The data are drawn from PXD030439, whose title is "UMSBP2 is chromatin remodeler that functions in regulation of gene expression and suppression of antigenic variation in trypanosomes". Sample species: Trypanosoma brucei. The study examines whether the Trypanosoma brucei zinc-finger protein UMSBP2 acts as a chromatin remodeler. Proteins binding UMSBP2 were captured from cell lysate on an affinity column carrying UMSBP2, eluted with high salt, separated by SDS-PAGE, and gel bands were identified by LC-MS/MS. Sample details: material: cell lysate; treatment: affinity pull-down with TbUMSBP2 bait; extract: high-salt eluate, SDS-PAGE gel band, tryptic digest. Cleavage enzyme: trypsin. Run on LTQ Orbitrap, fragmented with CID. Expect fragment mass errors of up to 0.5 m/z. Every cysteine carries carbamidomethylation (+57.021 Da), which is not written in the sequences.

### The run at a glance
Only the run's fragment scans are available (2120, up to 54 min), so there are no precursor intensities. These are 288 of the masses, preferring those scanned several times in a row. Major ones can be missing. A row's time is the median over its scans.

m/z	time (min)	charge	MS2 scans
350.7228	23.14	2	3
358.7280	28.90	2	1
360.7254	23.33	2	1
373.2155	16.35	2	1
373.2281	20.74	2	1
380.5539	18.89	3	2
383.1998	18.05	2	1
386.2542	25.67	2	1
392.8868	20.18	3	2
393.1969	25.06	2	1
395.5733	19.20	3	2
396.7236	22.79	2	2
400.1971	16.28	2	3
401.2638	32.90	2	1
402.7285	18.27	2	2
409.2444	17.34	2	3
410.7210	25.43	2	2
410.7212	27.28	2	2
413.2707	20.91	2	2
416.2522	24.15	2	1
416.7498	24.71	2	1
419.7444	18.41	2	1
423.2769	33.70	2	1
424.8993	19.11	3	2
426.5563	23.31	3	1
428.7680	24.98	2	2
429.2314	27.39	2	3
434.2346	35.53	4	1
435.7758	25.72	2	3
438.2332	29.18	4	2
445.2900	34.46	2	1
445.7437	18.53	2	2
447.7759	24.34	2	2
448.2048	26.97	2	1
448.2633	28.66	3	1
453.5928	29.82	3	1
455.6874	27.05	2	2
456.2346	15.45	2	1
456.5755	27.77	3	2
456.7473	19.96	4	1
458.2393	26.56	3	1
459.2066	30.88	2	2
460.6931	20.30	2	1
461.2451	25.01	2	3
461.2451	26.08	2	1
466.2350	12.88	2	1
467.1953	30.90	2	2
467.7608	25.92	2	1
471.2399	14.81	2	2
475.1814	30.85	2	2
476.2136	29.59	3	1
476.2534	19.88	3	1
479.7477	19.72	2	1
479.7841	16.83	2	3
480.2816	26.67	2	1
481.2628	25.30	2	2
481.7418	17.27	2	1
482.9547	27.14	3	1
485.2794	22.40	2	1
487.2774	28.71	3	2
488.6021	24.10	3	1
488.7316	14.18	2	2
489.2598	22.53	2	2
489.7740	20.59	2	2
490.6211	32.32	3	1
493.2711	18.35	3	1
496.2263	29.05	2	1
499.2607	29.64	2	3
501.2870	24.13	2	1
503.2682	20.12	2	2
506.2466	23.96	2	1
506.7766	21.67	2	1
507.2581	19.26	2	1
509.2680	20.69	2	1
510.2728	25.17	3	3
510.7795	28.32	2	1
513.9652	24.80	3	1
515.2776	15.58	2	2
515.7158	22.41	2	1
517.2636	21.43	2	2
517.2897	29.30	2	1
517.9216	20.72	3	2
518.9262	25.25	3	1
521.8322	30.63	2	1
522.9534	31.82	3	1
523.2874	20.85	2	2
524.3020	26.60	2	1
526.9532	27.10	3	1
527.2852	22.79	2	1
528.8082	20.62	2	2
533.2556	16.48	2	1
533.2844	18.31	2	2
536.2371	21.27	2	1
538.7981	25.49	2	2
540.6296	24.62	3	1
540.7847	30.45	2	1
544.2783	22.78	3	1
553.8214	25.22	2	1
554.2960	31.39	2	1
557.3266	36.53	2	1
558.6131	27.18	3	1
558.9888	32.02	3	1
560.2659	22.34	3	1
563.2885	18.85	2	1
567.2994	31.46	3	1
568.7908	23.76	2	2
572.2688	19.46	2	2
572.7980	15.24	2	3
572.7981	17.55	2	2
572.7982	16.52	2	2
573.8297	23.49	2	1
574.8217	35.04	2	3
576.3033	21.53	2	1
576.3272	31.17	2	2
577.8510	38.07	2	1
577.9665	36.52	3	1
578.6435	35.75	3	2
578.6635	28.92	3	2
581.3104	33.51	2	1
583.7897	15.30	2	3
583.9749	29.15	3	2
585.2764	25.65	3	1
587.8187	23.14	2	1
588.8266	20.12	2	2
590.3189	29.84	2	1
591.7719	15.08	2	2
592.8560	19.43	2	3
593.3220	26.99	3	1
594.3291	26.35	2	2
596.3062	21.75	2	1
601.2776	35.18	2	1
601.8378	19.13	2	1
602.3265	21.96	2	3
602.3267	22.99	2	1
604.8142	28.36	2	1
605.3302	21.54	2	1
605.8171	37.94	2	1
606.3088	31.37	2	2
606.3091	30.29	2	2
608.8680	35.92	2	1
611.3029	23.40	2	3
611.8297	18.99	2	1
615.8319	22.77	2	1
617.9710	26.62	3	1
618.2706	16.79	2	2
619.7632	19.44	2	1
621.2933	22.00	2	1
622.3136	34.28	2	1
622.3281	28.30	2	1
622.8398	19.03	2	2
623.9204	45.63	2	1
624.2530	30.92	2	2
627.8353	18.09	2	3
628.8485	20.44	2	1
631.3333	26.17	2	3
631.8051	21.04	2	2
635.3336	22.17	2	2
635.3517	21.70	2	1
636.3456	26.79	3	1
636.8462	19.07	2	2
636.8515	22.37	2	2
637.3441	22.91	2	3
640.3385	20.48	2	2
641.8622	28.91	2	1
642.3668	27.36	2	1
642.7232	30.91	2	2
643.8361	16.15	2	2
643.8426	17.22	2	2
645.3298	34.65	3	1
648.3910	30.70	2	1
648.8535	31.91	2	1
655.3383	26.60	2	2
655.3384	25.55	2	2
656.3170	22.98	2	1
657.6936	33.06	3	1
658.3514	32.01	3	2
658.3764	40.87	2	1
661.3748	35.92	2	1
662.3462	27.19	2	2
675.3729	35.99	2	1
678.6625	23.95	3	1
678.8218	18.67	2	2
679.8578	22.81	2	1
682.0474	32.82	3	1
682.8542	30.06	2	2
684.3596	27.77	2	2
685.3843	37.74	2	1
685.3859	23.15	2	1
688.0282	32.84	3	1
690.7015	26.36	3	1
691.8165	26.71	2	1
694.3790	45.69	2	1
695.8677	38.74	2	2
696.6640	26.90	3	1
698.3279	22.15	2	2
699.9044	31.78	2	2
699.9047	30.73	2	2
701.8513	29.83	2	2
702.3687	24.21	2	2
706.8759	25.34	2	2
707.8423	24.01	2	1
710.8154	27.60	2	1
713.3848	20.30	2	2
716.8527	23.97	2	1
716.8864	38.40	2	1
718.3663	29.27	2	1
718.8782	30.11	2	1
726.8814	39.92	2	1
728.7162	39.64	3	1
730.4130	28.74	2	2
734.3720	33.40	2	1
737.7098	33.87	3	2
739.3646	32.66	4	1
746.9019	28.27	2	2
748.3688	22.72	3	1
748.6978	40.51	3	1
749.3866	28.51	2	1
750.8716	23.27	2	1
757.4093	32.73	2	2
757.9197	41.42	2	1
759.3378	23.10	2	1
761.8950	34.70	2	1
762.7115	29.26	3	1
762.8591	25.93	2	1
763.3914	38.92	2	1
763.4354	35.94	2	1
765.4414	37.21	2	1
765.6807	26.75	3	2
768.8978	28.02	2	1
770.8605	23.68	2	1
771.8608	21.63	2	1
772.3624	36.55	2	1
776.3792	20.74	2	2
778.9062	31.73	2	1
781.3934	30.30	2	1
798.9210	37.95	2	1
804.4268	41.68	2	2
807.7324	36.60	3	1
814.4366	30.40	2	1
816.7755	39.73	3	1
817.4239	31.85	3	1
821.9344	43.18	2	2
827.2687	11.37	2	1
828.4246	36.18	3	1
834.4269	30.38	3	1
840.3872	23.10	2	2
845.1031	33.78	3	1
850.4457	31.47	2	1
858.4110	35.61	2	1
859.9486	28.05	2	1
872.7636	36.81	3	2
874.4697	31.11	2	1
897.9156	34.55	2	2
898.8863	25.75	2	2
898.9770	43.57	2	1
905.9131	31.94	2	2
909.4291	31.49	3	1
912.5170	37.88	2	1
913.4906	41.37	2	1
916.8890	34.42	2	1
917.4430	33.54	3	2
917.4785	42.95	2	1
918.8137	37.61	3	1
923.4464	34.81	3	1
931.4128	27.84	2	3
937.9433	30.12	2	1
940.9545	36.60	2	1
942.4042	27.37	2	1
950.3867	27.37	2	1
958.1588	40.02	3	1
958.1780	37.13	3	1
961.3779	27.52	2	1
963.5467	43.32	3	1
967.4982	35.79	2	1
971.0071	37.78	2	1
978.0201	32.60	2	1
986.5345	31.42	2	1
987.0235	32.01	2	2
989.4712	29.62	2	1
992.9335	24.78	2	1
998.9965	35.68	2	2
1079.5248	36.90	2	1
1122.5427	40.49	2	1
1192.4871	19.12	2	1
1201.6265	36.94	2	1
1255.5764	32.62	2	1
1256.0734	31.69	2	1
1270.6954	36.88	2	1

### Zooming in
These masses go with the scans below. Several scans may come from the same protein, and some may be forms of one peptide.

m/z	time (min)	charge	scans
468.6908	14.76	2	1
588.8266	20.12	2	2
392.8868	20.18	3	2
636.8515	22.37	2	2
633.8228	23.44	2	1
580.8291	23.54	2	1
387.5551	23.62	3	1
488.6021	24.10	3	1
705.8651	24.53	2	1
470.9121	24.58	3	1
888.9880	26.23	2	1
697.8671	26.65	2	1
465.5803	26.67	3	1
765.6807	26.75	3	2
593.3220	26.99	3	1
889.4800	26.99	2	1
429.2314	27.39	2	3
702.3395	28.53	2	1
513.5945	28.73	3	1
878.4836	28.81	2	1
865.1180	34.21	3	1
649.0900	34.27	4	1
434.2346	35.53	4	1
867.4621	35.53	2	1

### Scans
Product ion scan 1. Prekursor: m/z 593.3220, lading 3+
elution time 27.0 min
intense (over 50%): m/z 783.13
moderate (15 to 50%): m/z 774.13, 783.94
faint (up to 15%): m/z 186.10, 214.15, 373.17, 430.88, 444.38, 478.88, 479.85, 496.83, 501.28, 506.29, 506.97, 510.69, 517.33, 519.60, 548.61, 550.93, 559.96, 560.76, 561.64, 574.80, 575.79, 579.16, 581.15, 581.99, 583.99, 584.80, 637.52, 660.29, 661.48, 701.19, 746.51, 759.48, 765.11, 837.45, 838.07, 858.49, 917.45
Possible sequences:
1. NVYKIQN[Deamidated]GTVSEAVVR (prob. 95%)
Protein: Fructose-bisphosphate aldolase, glycosomal (ALD, P07752)
Fragment assignments:
a2	186.10
b2	214.15
y3	373.17
y8++	430.88
y4	444.38
b10++	559.96
y6	660.29
y6 M+1	661.48
b6	746.51
y7	759.48
y14-H2O++	774.13
y14++	783.13
y9	917.45

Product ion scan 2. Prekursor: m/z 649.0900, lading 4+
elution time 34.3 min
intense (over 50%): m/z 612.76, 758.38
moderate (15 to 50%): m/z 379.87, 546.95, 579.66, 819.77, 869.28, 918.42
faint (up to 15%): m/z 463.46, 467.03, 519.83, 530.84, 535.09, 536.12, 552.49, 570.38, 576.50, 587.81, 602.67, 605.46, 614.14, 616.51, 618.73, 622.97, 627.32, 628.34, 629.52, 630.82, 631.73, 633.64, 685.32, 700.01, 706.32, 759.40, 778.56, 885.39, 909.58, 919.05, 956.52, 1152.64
Possible sequences:
1. HGVVWEGCLLKPNM[Oxidation]VVPGAESGLK (prob. 90%)
Protein: Fructose-bisphosphate aldolase, glycosomal (ALD, P07752)
Fragment assignments:
y8++	379.87
b9++	519.83
b14+++	546.95
y11++	552.49
b10++	576.50
b15+++	579.66
b16+++	612.76
y8	758.38
y8 M+1	759.40
y15++	778.56
b14++ or y23+++	819.77
b15++	869.28
b16-H2O++	909.58
b16++	918.42
y10	956.52

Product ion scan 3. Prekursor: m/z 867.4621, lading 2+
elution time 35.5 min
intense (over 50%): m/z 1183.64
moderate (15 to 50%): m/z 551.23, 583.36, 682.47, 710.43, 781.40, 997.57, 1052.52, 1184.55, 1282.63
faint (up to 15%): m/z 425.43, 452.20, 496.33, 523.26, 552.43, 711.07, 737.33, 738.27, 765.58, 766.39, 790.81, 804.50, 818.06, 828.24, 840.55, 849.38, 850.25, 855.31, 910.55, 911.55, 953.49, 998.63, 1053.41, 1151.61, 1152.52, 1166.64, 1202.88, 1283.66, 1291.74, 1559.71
Possible sequences:
1. VSQHVWSEVVSALHR (prob. 99%)
Protein: Fructose-bisphosphate aldolase, glycosomal (ALD, P07752)
Fragment assignments:
y3	425.43
b4	452.20
y4	496.33
a5	523.26
b5	551.23
b5 M+1	552.43
y5	583.36
y6	682.47
y12++	710.43
b6	737.33
b6 M+1	738.27
y13-H2O++	765.58
y7	781.40
y14++	818.06
y8	910.55
y8 M+1	911.55
b8	953.49
y9	997.57
y9 M+1	998.63
b9	1052.52
b9 M+1	1053.41
b10	1151.61
b10 M+1	1152.52
y10-NH3	1166.64
y10	1183.64
y10 M+1	1184.55
y11	1282.63
y11 M+1	1283.66
b12-H2O	1291.74
b14	1559.71

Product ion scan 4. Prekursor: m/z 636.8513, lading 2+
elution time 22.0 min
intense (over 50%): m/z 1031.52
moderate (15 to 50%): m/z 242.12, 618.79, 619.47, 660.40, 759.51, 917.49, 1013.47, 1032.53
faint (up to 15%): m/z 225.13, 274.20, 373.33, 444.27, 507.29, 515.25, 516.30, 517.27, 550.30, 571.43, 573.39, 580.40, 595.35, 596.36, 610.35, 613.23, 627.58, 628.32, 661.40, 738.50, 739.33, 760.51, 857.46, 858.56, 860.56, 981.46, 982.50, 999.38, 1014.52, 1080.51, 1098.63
Compared with scan 1, this peptide measures about 505.26 Da lighter. The peaks in common include that scan's y3, y4, y6, y7 and y9.
Possible sequences:
1. IQNGTVSEAVVR (prob. 99%)
Protein: Fructose-bisphosphate aldolase, glycosomal (ALD, P07752)
Fragment assignments:
b2-NH3	225.13
b2	242.12
y2	274.20
y3	373.33
y4	444.27
y10-H2O++	507.29
y10++	516.30
y11-H2O++	571.43
y5	573.39
y11++	580.40
b6-H2O	595.35
b6	613.23
y6	660.40
y6 M+1	661.40
y7	759.51
y7 M+1	760.51
y8	860.56
y9	917.49
b10-H2O	981.46
b10-NH3	982.50
b10	999.38
y10-H2O	1013.47
y10	1031.52
y10 M+1	1032.53
b11-H2O	1080.51
b11	1098.63

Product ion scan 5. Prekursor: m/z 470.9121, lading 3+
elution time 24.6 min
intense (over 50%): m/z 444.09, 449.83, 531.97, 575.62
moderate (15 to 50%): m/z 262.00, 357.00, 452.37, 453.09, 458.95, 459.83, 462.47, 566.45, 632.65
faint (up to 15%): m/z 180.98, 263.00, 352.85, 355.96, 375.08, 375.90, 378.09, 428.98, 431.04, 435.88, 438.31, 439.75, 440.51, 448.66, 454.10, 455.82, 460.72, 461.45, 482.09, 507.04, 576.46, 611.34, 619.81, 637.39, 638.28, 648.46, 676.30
Possible sequences:
1. M[Oxidation]NSLAQLGKYNR (prob. 99%)
Protein: Fructose-bisphosphate aldolase, glycosomal (ALD, P07752)
Fragment assignments:
b2	262.00
y6++	375.90
y7++	439.75
y3	452.37
b4	462.47
y9++	531.97
y10-H2O++	566.45
y10++	575.62
y11++	632.65
y5	637.39

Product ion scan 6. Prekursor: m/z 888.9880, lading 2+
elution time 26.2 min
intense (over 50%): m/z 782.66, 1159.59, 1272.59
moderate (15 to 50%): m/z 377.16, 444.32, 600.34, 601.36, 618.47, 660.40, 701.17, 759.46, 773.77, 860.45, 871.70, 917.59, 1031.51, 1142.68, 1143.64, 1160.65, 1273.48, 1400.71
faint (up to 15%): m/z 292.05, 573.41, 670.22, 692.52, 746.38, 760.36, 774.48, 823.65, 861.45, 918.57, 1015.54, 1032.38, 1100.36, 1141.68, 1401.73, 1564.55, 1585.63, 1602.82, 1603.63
Against scan 1, this peptide measures about 0.98 Da lighter. The peaks in common include that scan's b6, y4, y6, y7 and y14++.
Possible sequences:
1. NVYKIQNGTVSEAVVR (prob. 99%)
Protein: Fructose-bisphosphate aldolase, glycosomal (ALD, P07752)
Fragment assignments:
b3	377.16
y4	444.32
y5	573.41
b5-H2O	600.34
b5	618.47
y6	660.40
y13++	701.17
b6	746.38
y7	759.46
y7 M+1	760.36
y14++	782.66
b7 or y8	860.45
y9 or b8	917.59
y10	1031.51
y10 M+1	1032.38
y11-H2O	1141.68
y11	1159.59
y11 M+1	1160.65
y12	1272.59
y12 M+1	1273.48
y13	1400.71
y13 M+1	1401.73
b15	1602.82
b15 M+1	1603.63

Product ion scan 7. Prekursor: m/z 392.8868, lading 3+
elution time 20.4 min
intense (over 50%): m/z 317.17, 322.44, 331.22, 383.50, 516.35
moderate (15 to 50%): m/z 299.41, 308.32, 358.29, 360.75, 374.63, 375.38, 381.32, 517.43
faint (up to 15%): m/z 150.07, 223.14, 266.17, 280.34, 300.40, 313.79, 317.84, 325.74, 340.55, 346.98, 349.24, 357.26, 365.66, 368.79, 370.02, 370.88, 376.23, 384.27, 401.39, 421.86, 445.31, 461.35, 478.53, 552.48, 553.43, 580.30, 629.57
Possible sequences:
1. AKM[Oxidation]NSLAQLGK (prob. 99%)
Protein: Fructose-bisphosphate aldolase, glycosomal (ALD, P07752)
Fragment assignments:
y4++	223.14
y3	317.17
b6-H2O++	322.44
b6++	331.22
b3	346.98
b8-H2O++	421.86
y4	445.31
b4	461.35
y5	516.35
y5 M+1	517.43
y6	629.57

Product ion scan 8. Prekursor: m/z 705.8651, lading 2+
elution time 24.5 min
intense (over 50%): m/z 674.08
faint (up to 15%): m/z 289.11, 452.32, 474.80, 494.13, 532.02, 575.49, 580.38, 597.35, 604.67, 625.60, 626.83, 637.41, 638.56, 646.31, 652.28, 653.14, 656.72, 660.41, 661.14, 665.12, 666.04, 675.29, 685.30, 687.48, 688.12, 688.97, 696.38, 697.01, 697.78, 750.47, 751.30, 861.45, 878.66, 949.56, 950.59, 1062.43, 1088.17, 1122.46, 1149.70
The same neutral mass as scan 5, in a different charge state and at about the same time. Shared peaks include that scan's y3, y5 and y10++.
Possible sequences:
1. M[Oxidation]NSLAQLGKYNR (prob. 99%)
Protein: Fructose-bisphosphate aldolase, glycosomal (ALD, P07752)
Fragment assignments:
y3	452.32
y10++	575.49
y4	580.38
y5	637.41
y5 M+1	638.56
precursor-H2O++	697.01
y6	750.47
y6 M+1	751.30
y7	878.66
y8	949.56
y8 M+1	950.59

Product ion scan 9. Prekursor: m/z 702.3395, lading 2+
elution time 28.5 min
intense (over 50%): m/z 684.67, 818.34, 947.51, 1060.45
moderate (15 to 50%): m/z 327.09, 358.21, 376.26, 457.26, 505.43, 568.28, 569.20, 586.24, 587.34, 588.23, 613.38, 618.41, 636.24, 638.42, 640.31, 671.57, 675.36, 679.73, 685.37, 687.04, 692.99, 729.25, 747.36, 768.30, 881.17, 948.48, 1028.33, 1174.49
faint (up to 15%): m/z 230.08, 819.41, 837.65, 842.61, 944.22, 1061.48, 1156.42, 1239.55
Possible sequences:
1. NDNLEAELEQTK (prob. 99%)
Protein: Trypanosoma glutamic acid/alanine-rich protein domain-containing protein (Tb05.45E22.280, Q57Z47)
Fragment assignments:
b2	230.08
b3-NH3	327.09
y3-H2O	358.21
y3	376.26
b4	457.26
y4	505.43
b5-H2O	568.28
b5-NH3	569.20
b5	586.24
y5	618.41
b6-NH3	640.31
precursor-H2O++	692.99
y6	747.36
b7-H2O	768.30
y7	818.34
y7 M+1	819.41
y8	947.51
y8 M+1	948.48
b9	1028.33
y9	1060.45
y9 M+1	1061.48
b10	1156.42
y10	1174.49
b11-H2O	1239.55

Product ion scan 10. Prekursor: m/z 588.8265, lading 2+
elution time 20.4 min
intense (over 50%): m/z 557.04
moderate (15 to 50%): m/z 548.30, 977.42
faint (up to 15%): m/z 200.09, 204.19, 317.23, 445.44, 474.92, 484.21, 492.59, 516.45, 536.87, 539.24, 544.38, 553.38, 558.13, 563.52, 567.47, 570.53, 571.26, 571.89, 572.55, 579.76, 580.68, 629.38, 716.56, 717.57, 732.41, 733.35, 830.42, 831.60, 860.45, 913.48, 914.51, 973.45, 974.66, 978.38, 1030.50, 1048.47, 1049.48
The same neutral mass as scan 7, in a different charge state and at about the same time. Shared peaks include scan 7's y3, y4, y5 and y6.
Possible sequences:
1. AKM[Oxidation]NSLAQLGK (prob. 99%)
Protein: Fructose-bisphosphate aldolase, glycosomal (ALD, P07752)
Fragment assignments:
b2	200.09
y2	204.19
y3	317.23
y4	445.44
y5	516.45
b5	548.30
y10++	553.38
precursor-H2O++	579.76
y6	629.38
y7	716.56
y7 M+1	717.57
b7	732.41
b7 M+1	733.35
y8	830.42
y8 M+1	831.60
b8	860.45
b9	973.45
y9	977.42
y9 M+1	978.38
b10	1030.50

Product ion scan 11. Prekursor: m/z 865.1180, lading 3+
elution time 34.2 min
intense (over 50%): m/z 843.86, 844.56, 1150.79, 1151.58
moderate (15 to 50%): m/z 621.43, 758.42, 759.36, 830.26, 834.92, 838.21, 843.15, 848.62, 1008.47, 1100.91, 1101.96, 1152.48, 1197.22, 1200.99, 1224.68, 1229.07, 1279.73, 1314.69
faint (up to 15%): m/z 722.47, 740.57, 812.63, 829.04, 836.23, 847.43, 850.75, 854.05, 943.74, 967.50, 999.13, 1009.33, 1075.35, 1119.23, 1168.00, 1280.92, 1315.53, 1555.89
Possible sequences:
1. HGVVWEGCLLKPNM[Oxidation]VVPGAESGLK (prob. 90%)
Protein: Fructose-bisphosphate aldolase, glycosomal (ALD, P07752)
Fragment assignments:
y8	758.42
y8 M+1	759.36
y16++	834.92
y18++	943.74
y19-H2O++	999.13
y19++	1008.47
y20++	1100.91
y21++	1150.79
b22++	1168.00
y23++	1229.07
b11	1279.73
b11 M+1	1280.92
y13	1314.69
y13 M+1	1315.53
y15	1555.89

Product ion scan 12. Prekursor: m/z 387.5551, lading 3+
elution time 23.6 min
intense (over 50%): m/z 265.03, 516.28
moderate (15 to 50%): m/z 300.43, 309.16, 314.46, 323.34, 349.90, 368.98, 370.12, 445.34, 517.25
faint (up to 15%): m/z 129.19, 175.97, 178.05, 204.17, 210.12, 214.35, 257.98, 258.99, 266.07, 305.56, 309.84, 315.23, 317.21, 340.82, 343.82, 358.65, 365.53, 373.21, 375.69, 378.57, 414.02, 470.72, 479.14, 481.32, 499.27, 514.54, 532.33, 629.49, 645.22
Against scan 10, this peptide measures about 15.99 Da lighter. Shared peaks include that scan's y2, y3, y4, y5 and y6. Shifted by that mass: that scan's b5 to 532.33.
Possible sequences:
1. AKMNSLAQLGK (prob. 99%)
Protein: Fructose-bisphosphate aldolase, glycosomal (ALD, P07752)
Fragment assignments:
y1-H2O	129.19
y2	204.17
y3	317.21
b6++	323.34
b7-H2O++ or y7-H2O++	349.90
b8-H2O++	414.02
y4	445.34
y9++	481.32
y5	516.28
y5 M+1	517.25
b5	532.33
y6	629.49

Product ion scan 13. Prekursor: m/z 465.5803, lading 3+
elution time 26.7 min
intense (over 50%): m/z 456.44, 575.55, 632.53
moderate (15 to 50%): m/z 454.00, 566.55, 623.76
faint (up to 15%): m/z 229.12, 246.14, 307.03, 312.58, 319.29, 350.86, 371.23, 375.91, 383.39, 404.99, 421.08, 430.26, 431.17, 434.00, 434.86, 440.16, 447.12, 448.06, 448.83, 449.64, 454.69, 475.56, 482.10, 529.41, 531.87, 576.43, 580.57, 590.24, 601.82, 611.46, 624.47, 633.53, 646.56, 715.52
Relative to scan 5, the neutral mass is about 16.00 Da lighter. The peaks in common include scan 5's y6++, y9++, y10++ and y11++. Shifted by that mass: that scan's b2 to 246.14.
Possible sequences:
1. MNSLAQLGKYNR (prob. 99%)
Protein: Fructose-bisphosphate aldolase, glycosomal (ALD, P07752)
Fragment assignments:
b2	246.14
y6++	375.91
y9++	531.87
y10-H2O++	566.55
y10++	575.55
y11-H2O++ or y11-NH3++	623.76
y11++	632.53

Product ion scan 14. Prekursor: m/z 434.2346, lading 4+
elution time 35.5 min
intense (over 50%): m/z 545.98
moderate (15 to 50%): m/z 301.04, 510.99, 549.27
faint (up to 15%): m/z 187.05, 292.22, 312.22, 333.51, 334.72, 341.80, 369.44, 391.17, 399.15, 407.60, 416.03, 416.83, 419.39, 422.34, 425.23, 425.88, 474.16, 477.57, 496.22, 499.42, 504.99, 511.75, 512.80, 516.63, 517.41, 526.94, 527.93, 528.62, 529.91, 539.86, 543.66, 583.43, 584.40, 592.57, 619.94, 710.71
Same neutral mass as scan 3, in a different charge state and at about the same time. The peaks in common include that scan's y3, y4 and y5.
Possible sequences:
1. VSQHVWSEVVSALHR (prob. 99%)
Protein: Fructose-bisphosphate aldolase, glycosomal (ALD, P07752)
Fragment assignments:
b2	187.05
y2	312.22
y3	425.23
y4	496.22
y9++	499.42
y13-H2O+++ or y13-NH3+++	510.99
b9++	526.94
y14-H2O+++	539.86
y14+++	545.98
y5	583.43
y5 M+1	584.40

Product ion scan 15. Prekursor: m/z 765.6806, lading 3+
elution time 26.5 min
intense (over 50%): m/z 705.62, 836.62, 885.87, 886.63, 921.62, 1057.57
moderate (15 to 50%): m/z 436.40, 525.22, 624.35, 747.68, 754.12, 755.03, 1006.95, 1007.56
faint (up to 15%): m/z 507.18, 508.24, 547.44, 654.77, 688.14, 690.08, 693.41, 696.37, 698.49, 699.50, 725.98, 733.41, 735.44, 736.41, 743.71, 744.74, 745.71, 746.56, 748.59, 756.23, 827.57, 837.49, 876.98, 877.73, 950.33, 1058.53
Possible sequences:
1. YNRADDDKDSQSLYVAGNTY (prob. 99%)
Protein: Fructose-bisphosphate aldolase, glycosomal (ALD, P07752)
Fragment assignments:
y5-H2O	507.18
y5	525.22
b9++	547.44
y6	624.35
b11++	654.77
b12++	698.49
b19+++	705.62
b6	735.44
b6 M+1	736.41
b13++	755.03
b14-H2O++	827.57
b14++	836.62
b15-H2O++	876.98
b15++	885.87
b16++	921.62
b17++ or a8	950.33
b18++	1006.95
b19++	1057.57

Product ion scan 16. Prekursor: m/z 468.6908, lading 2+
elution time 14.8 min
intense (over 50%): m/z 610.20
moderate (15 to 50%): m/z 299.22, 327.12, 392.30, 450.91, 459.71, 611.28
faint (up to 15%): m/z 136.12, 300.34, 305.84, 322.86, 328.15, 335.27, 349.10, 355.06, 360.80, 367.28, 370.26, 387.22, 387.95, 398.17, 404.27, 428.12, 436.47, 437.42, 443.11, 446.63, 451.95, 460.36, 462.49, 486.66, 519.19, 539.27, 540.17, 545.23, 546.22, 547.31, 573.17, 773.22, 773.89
Possible sequences:
1. YYAM[Oxidation]GCR (prob. 99%)
Protein: Fructose-bisphosphate aldolase, glycosomal (ALD, P07752)
Fragment assignments:
a2	299.22
y5++	305.84
b2	327.12
y2	335.27
a3	370.26
y6++	387.22
y3	392.30
b3	398.17
precursor-H2O++	459.71
y4	539.27
y4 M+1	540.17
b4	545.23
y5	610.20
y5 M+1	611.28

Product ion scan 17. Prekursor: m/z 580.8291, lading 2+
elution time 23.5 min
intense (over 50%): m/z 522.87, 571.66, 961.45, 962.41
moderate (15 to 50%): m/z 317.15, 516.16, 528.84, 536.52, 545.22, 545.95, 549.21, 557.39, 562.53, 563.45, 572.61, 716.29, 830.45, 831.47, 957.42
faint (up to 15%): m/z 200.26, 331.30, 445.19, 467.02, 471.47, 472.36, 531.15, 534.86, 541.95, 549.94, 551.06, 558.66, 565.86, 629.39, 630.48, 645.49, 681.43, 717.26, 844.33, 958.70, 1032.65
The same neutral mass as scan 12, at another charge and at about the same time. Recurring here: that scan's y3, y5 and y6.
Possible sequences:
1. AKMNSLAQLGK (prob. 99%)
Protein: Fructose-bisphosphate aldolase, glycosomal (ALD, P07752)
Fragment assignments:
y3	317.15
b4 or y4	445.19
y5	516.16
y10++	545.22
precursor-H2O++	571.66
y6	629.39
y7 or b7	716.29
y8	830.45
y8 M+1	831.47
b8	844.33
b9	957.42
y9	961.45
y9 M+1	962.41

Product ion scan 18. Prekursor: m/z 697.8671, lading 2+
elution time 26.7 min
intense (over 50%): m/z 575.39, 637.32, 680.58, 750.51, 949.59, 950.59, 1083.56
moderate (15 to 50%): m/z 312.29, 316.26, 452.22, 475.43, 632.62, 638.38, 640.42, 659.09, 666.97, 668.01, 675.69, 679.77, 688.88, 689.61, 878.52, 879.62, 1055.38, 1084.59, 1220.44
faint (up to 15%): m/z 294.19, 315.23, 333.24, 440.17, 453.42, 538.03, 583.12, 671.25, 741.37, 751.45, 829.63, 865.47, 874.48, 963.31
Relative to scan 5, the neutral mass is about 15.99 Da lighter. Recurring here: scan 5's y3, y5, y10++ and y11++.
Possible sequences:
1. MNSLAQLGKYNR (prob. 99%)
Protein: Fructose-bisphosphate aldolase, glycosomal (ALD, P07752)
Fragment assignments:
b3-H2O	315.23
b3	333.24
y3	452.22
y8++	475.43
y10++	575.39
y11++	632.62
y5	637.32
y5 M+1	638.38
precursor-H2O++	688.88
b7-NH3	741.37
y6	750.51
y6 M+1	751.45
y7	878.52
y7 M+1	879.62
y8	949.59
y8 M+1	950.59

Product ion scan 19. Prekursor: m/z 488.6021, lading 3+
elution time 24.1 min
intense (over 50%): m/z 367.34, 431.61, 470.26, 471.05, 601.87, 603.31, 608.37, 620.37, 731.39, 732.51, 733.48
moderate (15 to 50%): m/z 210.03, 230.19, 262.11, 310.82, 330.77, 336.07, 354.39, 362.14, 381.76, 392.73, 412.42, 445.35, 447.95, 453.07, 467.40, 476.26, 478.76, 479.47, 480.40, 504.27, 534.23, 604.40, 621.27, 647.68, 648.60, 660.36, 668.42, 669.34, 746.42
Possible sequences:
1. RFEAVGALEESKK (prob. 99%)
Protein: Trypanosoma glutamic acid/alanine-rich protein domain-containing protein (Tb05.45E22.280, Q57Z47)
Fragment assignments:
y5++	310.82
b6++	330.77
y3	362.14
y6++	367.34
y8++	431.61
a4	476.26
b4	504.27
b5	603.31
b5 M+1	604.40
y5	620.37
y5 M+1	621.27
b6	660.36
b7	731.39
b7 M+1	732.51
y6	733.48

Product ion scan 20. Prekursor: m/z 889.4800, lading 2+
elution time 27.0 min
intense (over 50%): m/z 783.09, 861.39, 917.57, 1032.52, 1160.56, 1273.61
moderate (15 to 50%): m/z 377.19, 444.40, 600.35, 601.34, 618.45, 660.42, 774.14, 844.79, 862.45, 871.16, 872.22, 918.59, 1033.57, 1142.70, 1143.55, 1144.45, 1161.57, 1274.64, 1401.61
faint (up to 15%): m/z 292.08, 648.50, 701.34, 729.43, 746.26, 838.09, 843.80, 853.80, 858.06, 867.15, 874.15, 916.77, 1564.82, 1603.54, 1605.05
Same neutral mass as scan 1, at another charge and at about the same time. The peaks in common include that scan's b6, y4, y6, y9 and y14++.
Possible sequences:
1. NVYKIQN[Deamidated]GTVSEAVVR (prob. 95%)
Protein: Fructose-bisphosphate aldolase, glycosomal (ALD, P07752)
Fragment assignments:
b3	377.19
y4	444.40
b5-H2O	600.35
b5	618.45
y6	660.42
y13++	701.34
b6-NH3	729.43
b6	746.26
y14-H2O++	774.14
y14++	783.09
b7	861.39
b7 M+1	862.45
y9	917.57
y9 M+1	918.59
y10	1032.52
y10 M+1	1033.57
y11-H2O	1142.70
y11-NH3	1143.55
y11-NH3 M+1	1144.45
y11	1160.56
y11 M+1	1161.57
y12	1273.61
y12 M+1	1274.64
y13	1401.61
y14	1564.82

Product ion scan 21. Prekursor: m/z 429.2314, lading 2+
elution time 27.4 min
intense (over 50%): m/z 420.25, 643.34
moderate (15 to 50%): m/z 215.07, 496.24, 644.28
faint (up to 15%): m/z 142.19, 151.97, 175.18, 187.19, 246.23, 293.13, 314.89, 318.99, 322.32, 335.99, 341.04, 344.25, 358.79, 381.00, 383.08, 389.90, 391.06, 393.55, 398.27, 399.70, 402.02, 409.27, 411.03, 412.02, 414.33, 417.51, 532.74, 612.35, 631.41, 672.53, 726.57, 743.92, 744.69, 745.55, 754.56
Possible sequences:
1. LTFSYAR (prob. 99%)
Protein: Fructose-bisphosphate aldolase, glycosomal (ALD, P07752)
Fragment assignments:
y1	175.18
a2	187.19
b2	215.07
y2	246.23
y5++	322.32
b3-H2O	344.25
y3	409.27
precursor-H2O++	420.25
y4	496.24
b5	612.35
y5	643.34
y5 M+1	644.28

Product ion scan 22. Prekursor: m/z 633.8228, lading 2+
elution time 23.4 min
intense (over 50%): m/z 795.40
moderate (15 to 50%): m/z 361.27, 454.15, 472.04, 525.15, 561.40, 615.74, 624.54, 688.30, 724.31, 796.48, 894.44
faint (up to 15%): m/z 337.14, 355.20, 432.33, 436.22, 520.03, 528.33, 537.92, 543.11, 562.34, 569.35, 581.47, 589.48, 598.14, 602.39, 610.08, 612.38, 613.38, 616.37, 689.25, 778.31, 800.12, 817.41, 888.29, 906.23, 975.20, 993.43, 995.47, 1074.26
Possible sequences:
1. EAATVAYEASVR (prob. 99%)
Protein: Trypanosoma glutamic acid/alanine-rich protein domain-containing protein (Tb05.45E22.280, Q57Z47)
Fragment assignments:
b4-H2O	355.20
y3	361.27
y4	432.33
b5-H2O	454.15
b5	472.04
b6	543.11
y5	561.40
y5 M+1	562.34
y11++	569.35
b7-H2O	688.30
b7-H2O M+1	689.25
y6	724.31
y7-NH3	778.31
y7	795.40
y7 M+1	796.48
b8-H2O	817.41
b9-H2O	888.29
y8	894.44
b9	906.23
b10	993.43
y9	995.47

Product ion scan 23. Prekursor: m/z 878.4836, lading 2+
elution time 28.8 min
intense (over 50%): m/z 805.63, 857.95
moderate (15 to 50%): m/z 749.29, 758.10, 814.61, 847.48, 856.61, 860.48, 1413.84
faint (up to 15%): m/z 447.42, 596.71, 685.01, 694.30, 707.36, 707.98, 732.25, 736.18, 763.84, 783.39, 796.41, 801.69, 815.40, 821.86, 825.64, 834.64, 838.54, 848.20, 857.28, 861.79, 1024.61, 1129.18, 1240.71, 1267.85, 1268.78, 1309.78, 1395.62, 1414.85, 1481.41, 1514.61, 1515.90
Possible sequences: unidentified

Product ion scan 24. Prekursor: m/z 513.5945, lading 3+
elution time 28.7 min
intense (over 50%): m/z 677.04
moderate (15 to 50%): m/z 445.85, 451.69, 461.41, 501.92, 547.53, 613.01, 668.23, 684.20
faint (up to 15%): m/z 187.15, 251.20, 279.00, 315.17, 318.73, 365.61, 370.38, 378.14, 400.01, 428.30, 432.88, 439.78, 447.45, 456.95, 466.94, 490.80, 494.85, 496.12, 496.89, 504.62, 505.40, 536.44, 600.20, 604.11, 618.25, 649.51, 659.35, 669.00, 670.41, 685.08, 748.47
Possible sequences:
1. GEQMTAGLDGYIKR (prob. 99%)
Protein: Fructose-bisphosphate aldolase, glycosomal (ALD, P07752)
Fragment assignments:
b2	187.15
b3	315.17
b4-H2O	428.30
y7++	432.88
y12-H2O+++ or b4	445.85
y12+++	451.69
y8++	461.41
y9++	496.89
y10++	547.53
y11-H2O++	604.11
y11++	613.01
y12-H2O++ or y12-NH3++	668.23
y12++	677.04

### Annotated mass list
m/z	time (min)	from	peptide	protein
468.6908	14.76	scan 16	YYAM[Oxidation]GCR	ALD
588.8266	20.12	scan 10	AKM[Oxidation]NSLAQLGK	ALD
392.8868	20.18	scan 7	AKM[Oxidation]NSLAQLGK	ALD
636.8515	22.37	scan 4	IQNGTVSEAVVR	ALD
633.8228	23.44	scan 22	EAATVAYEASVR	Tb05.45E22.280
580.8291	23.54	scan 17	AKMNSLAQLGK	ALD
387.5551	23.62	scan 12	AKMNSLAQLGK	ALD
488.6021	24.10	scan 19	RFEAVGALEESKK	Tb05.45E22.280
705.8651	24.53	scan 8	M[Oxidation]NSLAQLGKYNR	ALD
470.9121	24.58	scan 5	M[Oxidation]NSLAQLGKYNR	ALD
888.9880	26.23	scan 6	NVYKIQNGTVSEAVVR	ALD
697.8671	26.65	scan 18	MNSLAQLGKYNR	ALD
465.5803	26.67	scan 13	MNSLAQLGKYNR	ALD
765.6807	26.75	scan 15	YNRADDDKDSQSLYVAGNTY	ALD
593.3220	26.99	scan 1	NVYKIQN[Deamidated]GTVSEAVVR	ALD
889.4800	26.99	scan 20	NVYKIQN[Deamidated]GTVSEAVVR	ALD
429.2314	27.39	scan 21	LTFSYAR	ALD
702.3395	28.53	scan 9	NDNLEAELEQTK	Tb05.45E22.280
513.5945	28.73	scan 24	GEQMTAGLDGYIKR	ALD
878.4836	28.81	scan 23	unassigned	-
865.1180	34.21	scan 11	HGVVWEGCLLKPNM[Oxidation]VVPGAESGLK	ALD
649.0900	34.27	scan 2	HGVVWEGCLLKPNM[Oxidation]VVPGAESGLK	ALD
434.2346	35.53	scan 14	VSQHVWSEVVSALHR	ALD
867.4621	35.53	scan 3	VSQHVWSEVVSALHR	ALD

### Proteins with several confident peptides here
- Scans 1, 2, 3, 4, 5, 6, 7, 8, 10, 11, 12, 13, 14, 15, 16, 17, 18, 20, 21 and 24: 10 peptides of Fructose-bisphosphate aldolase, glycosomal (ALD, P07752). These scans cover residues 131-144, 148-154, 160-175, 215-253, 308-314 and 342-372 of its 372 residues.
- Scans 9, 19 and 22: 3 peptides of Trypanosoma glutamic acid/alanine-rich protein domain-containing protein (Tb05.45E22.280, Q57Z47). These scans cover residues 25-36, 56-68 and 100-111 of its 272 residues.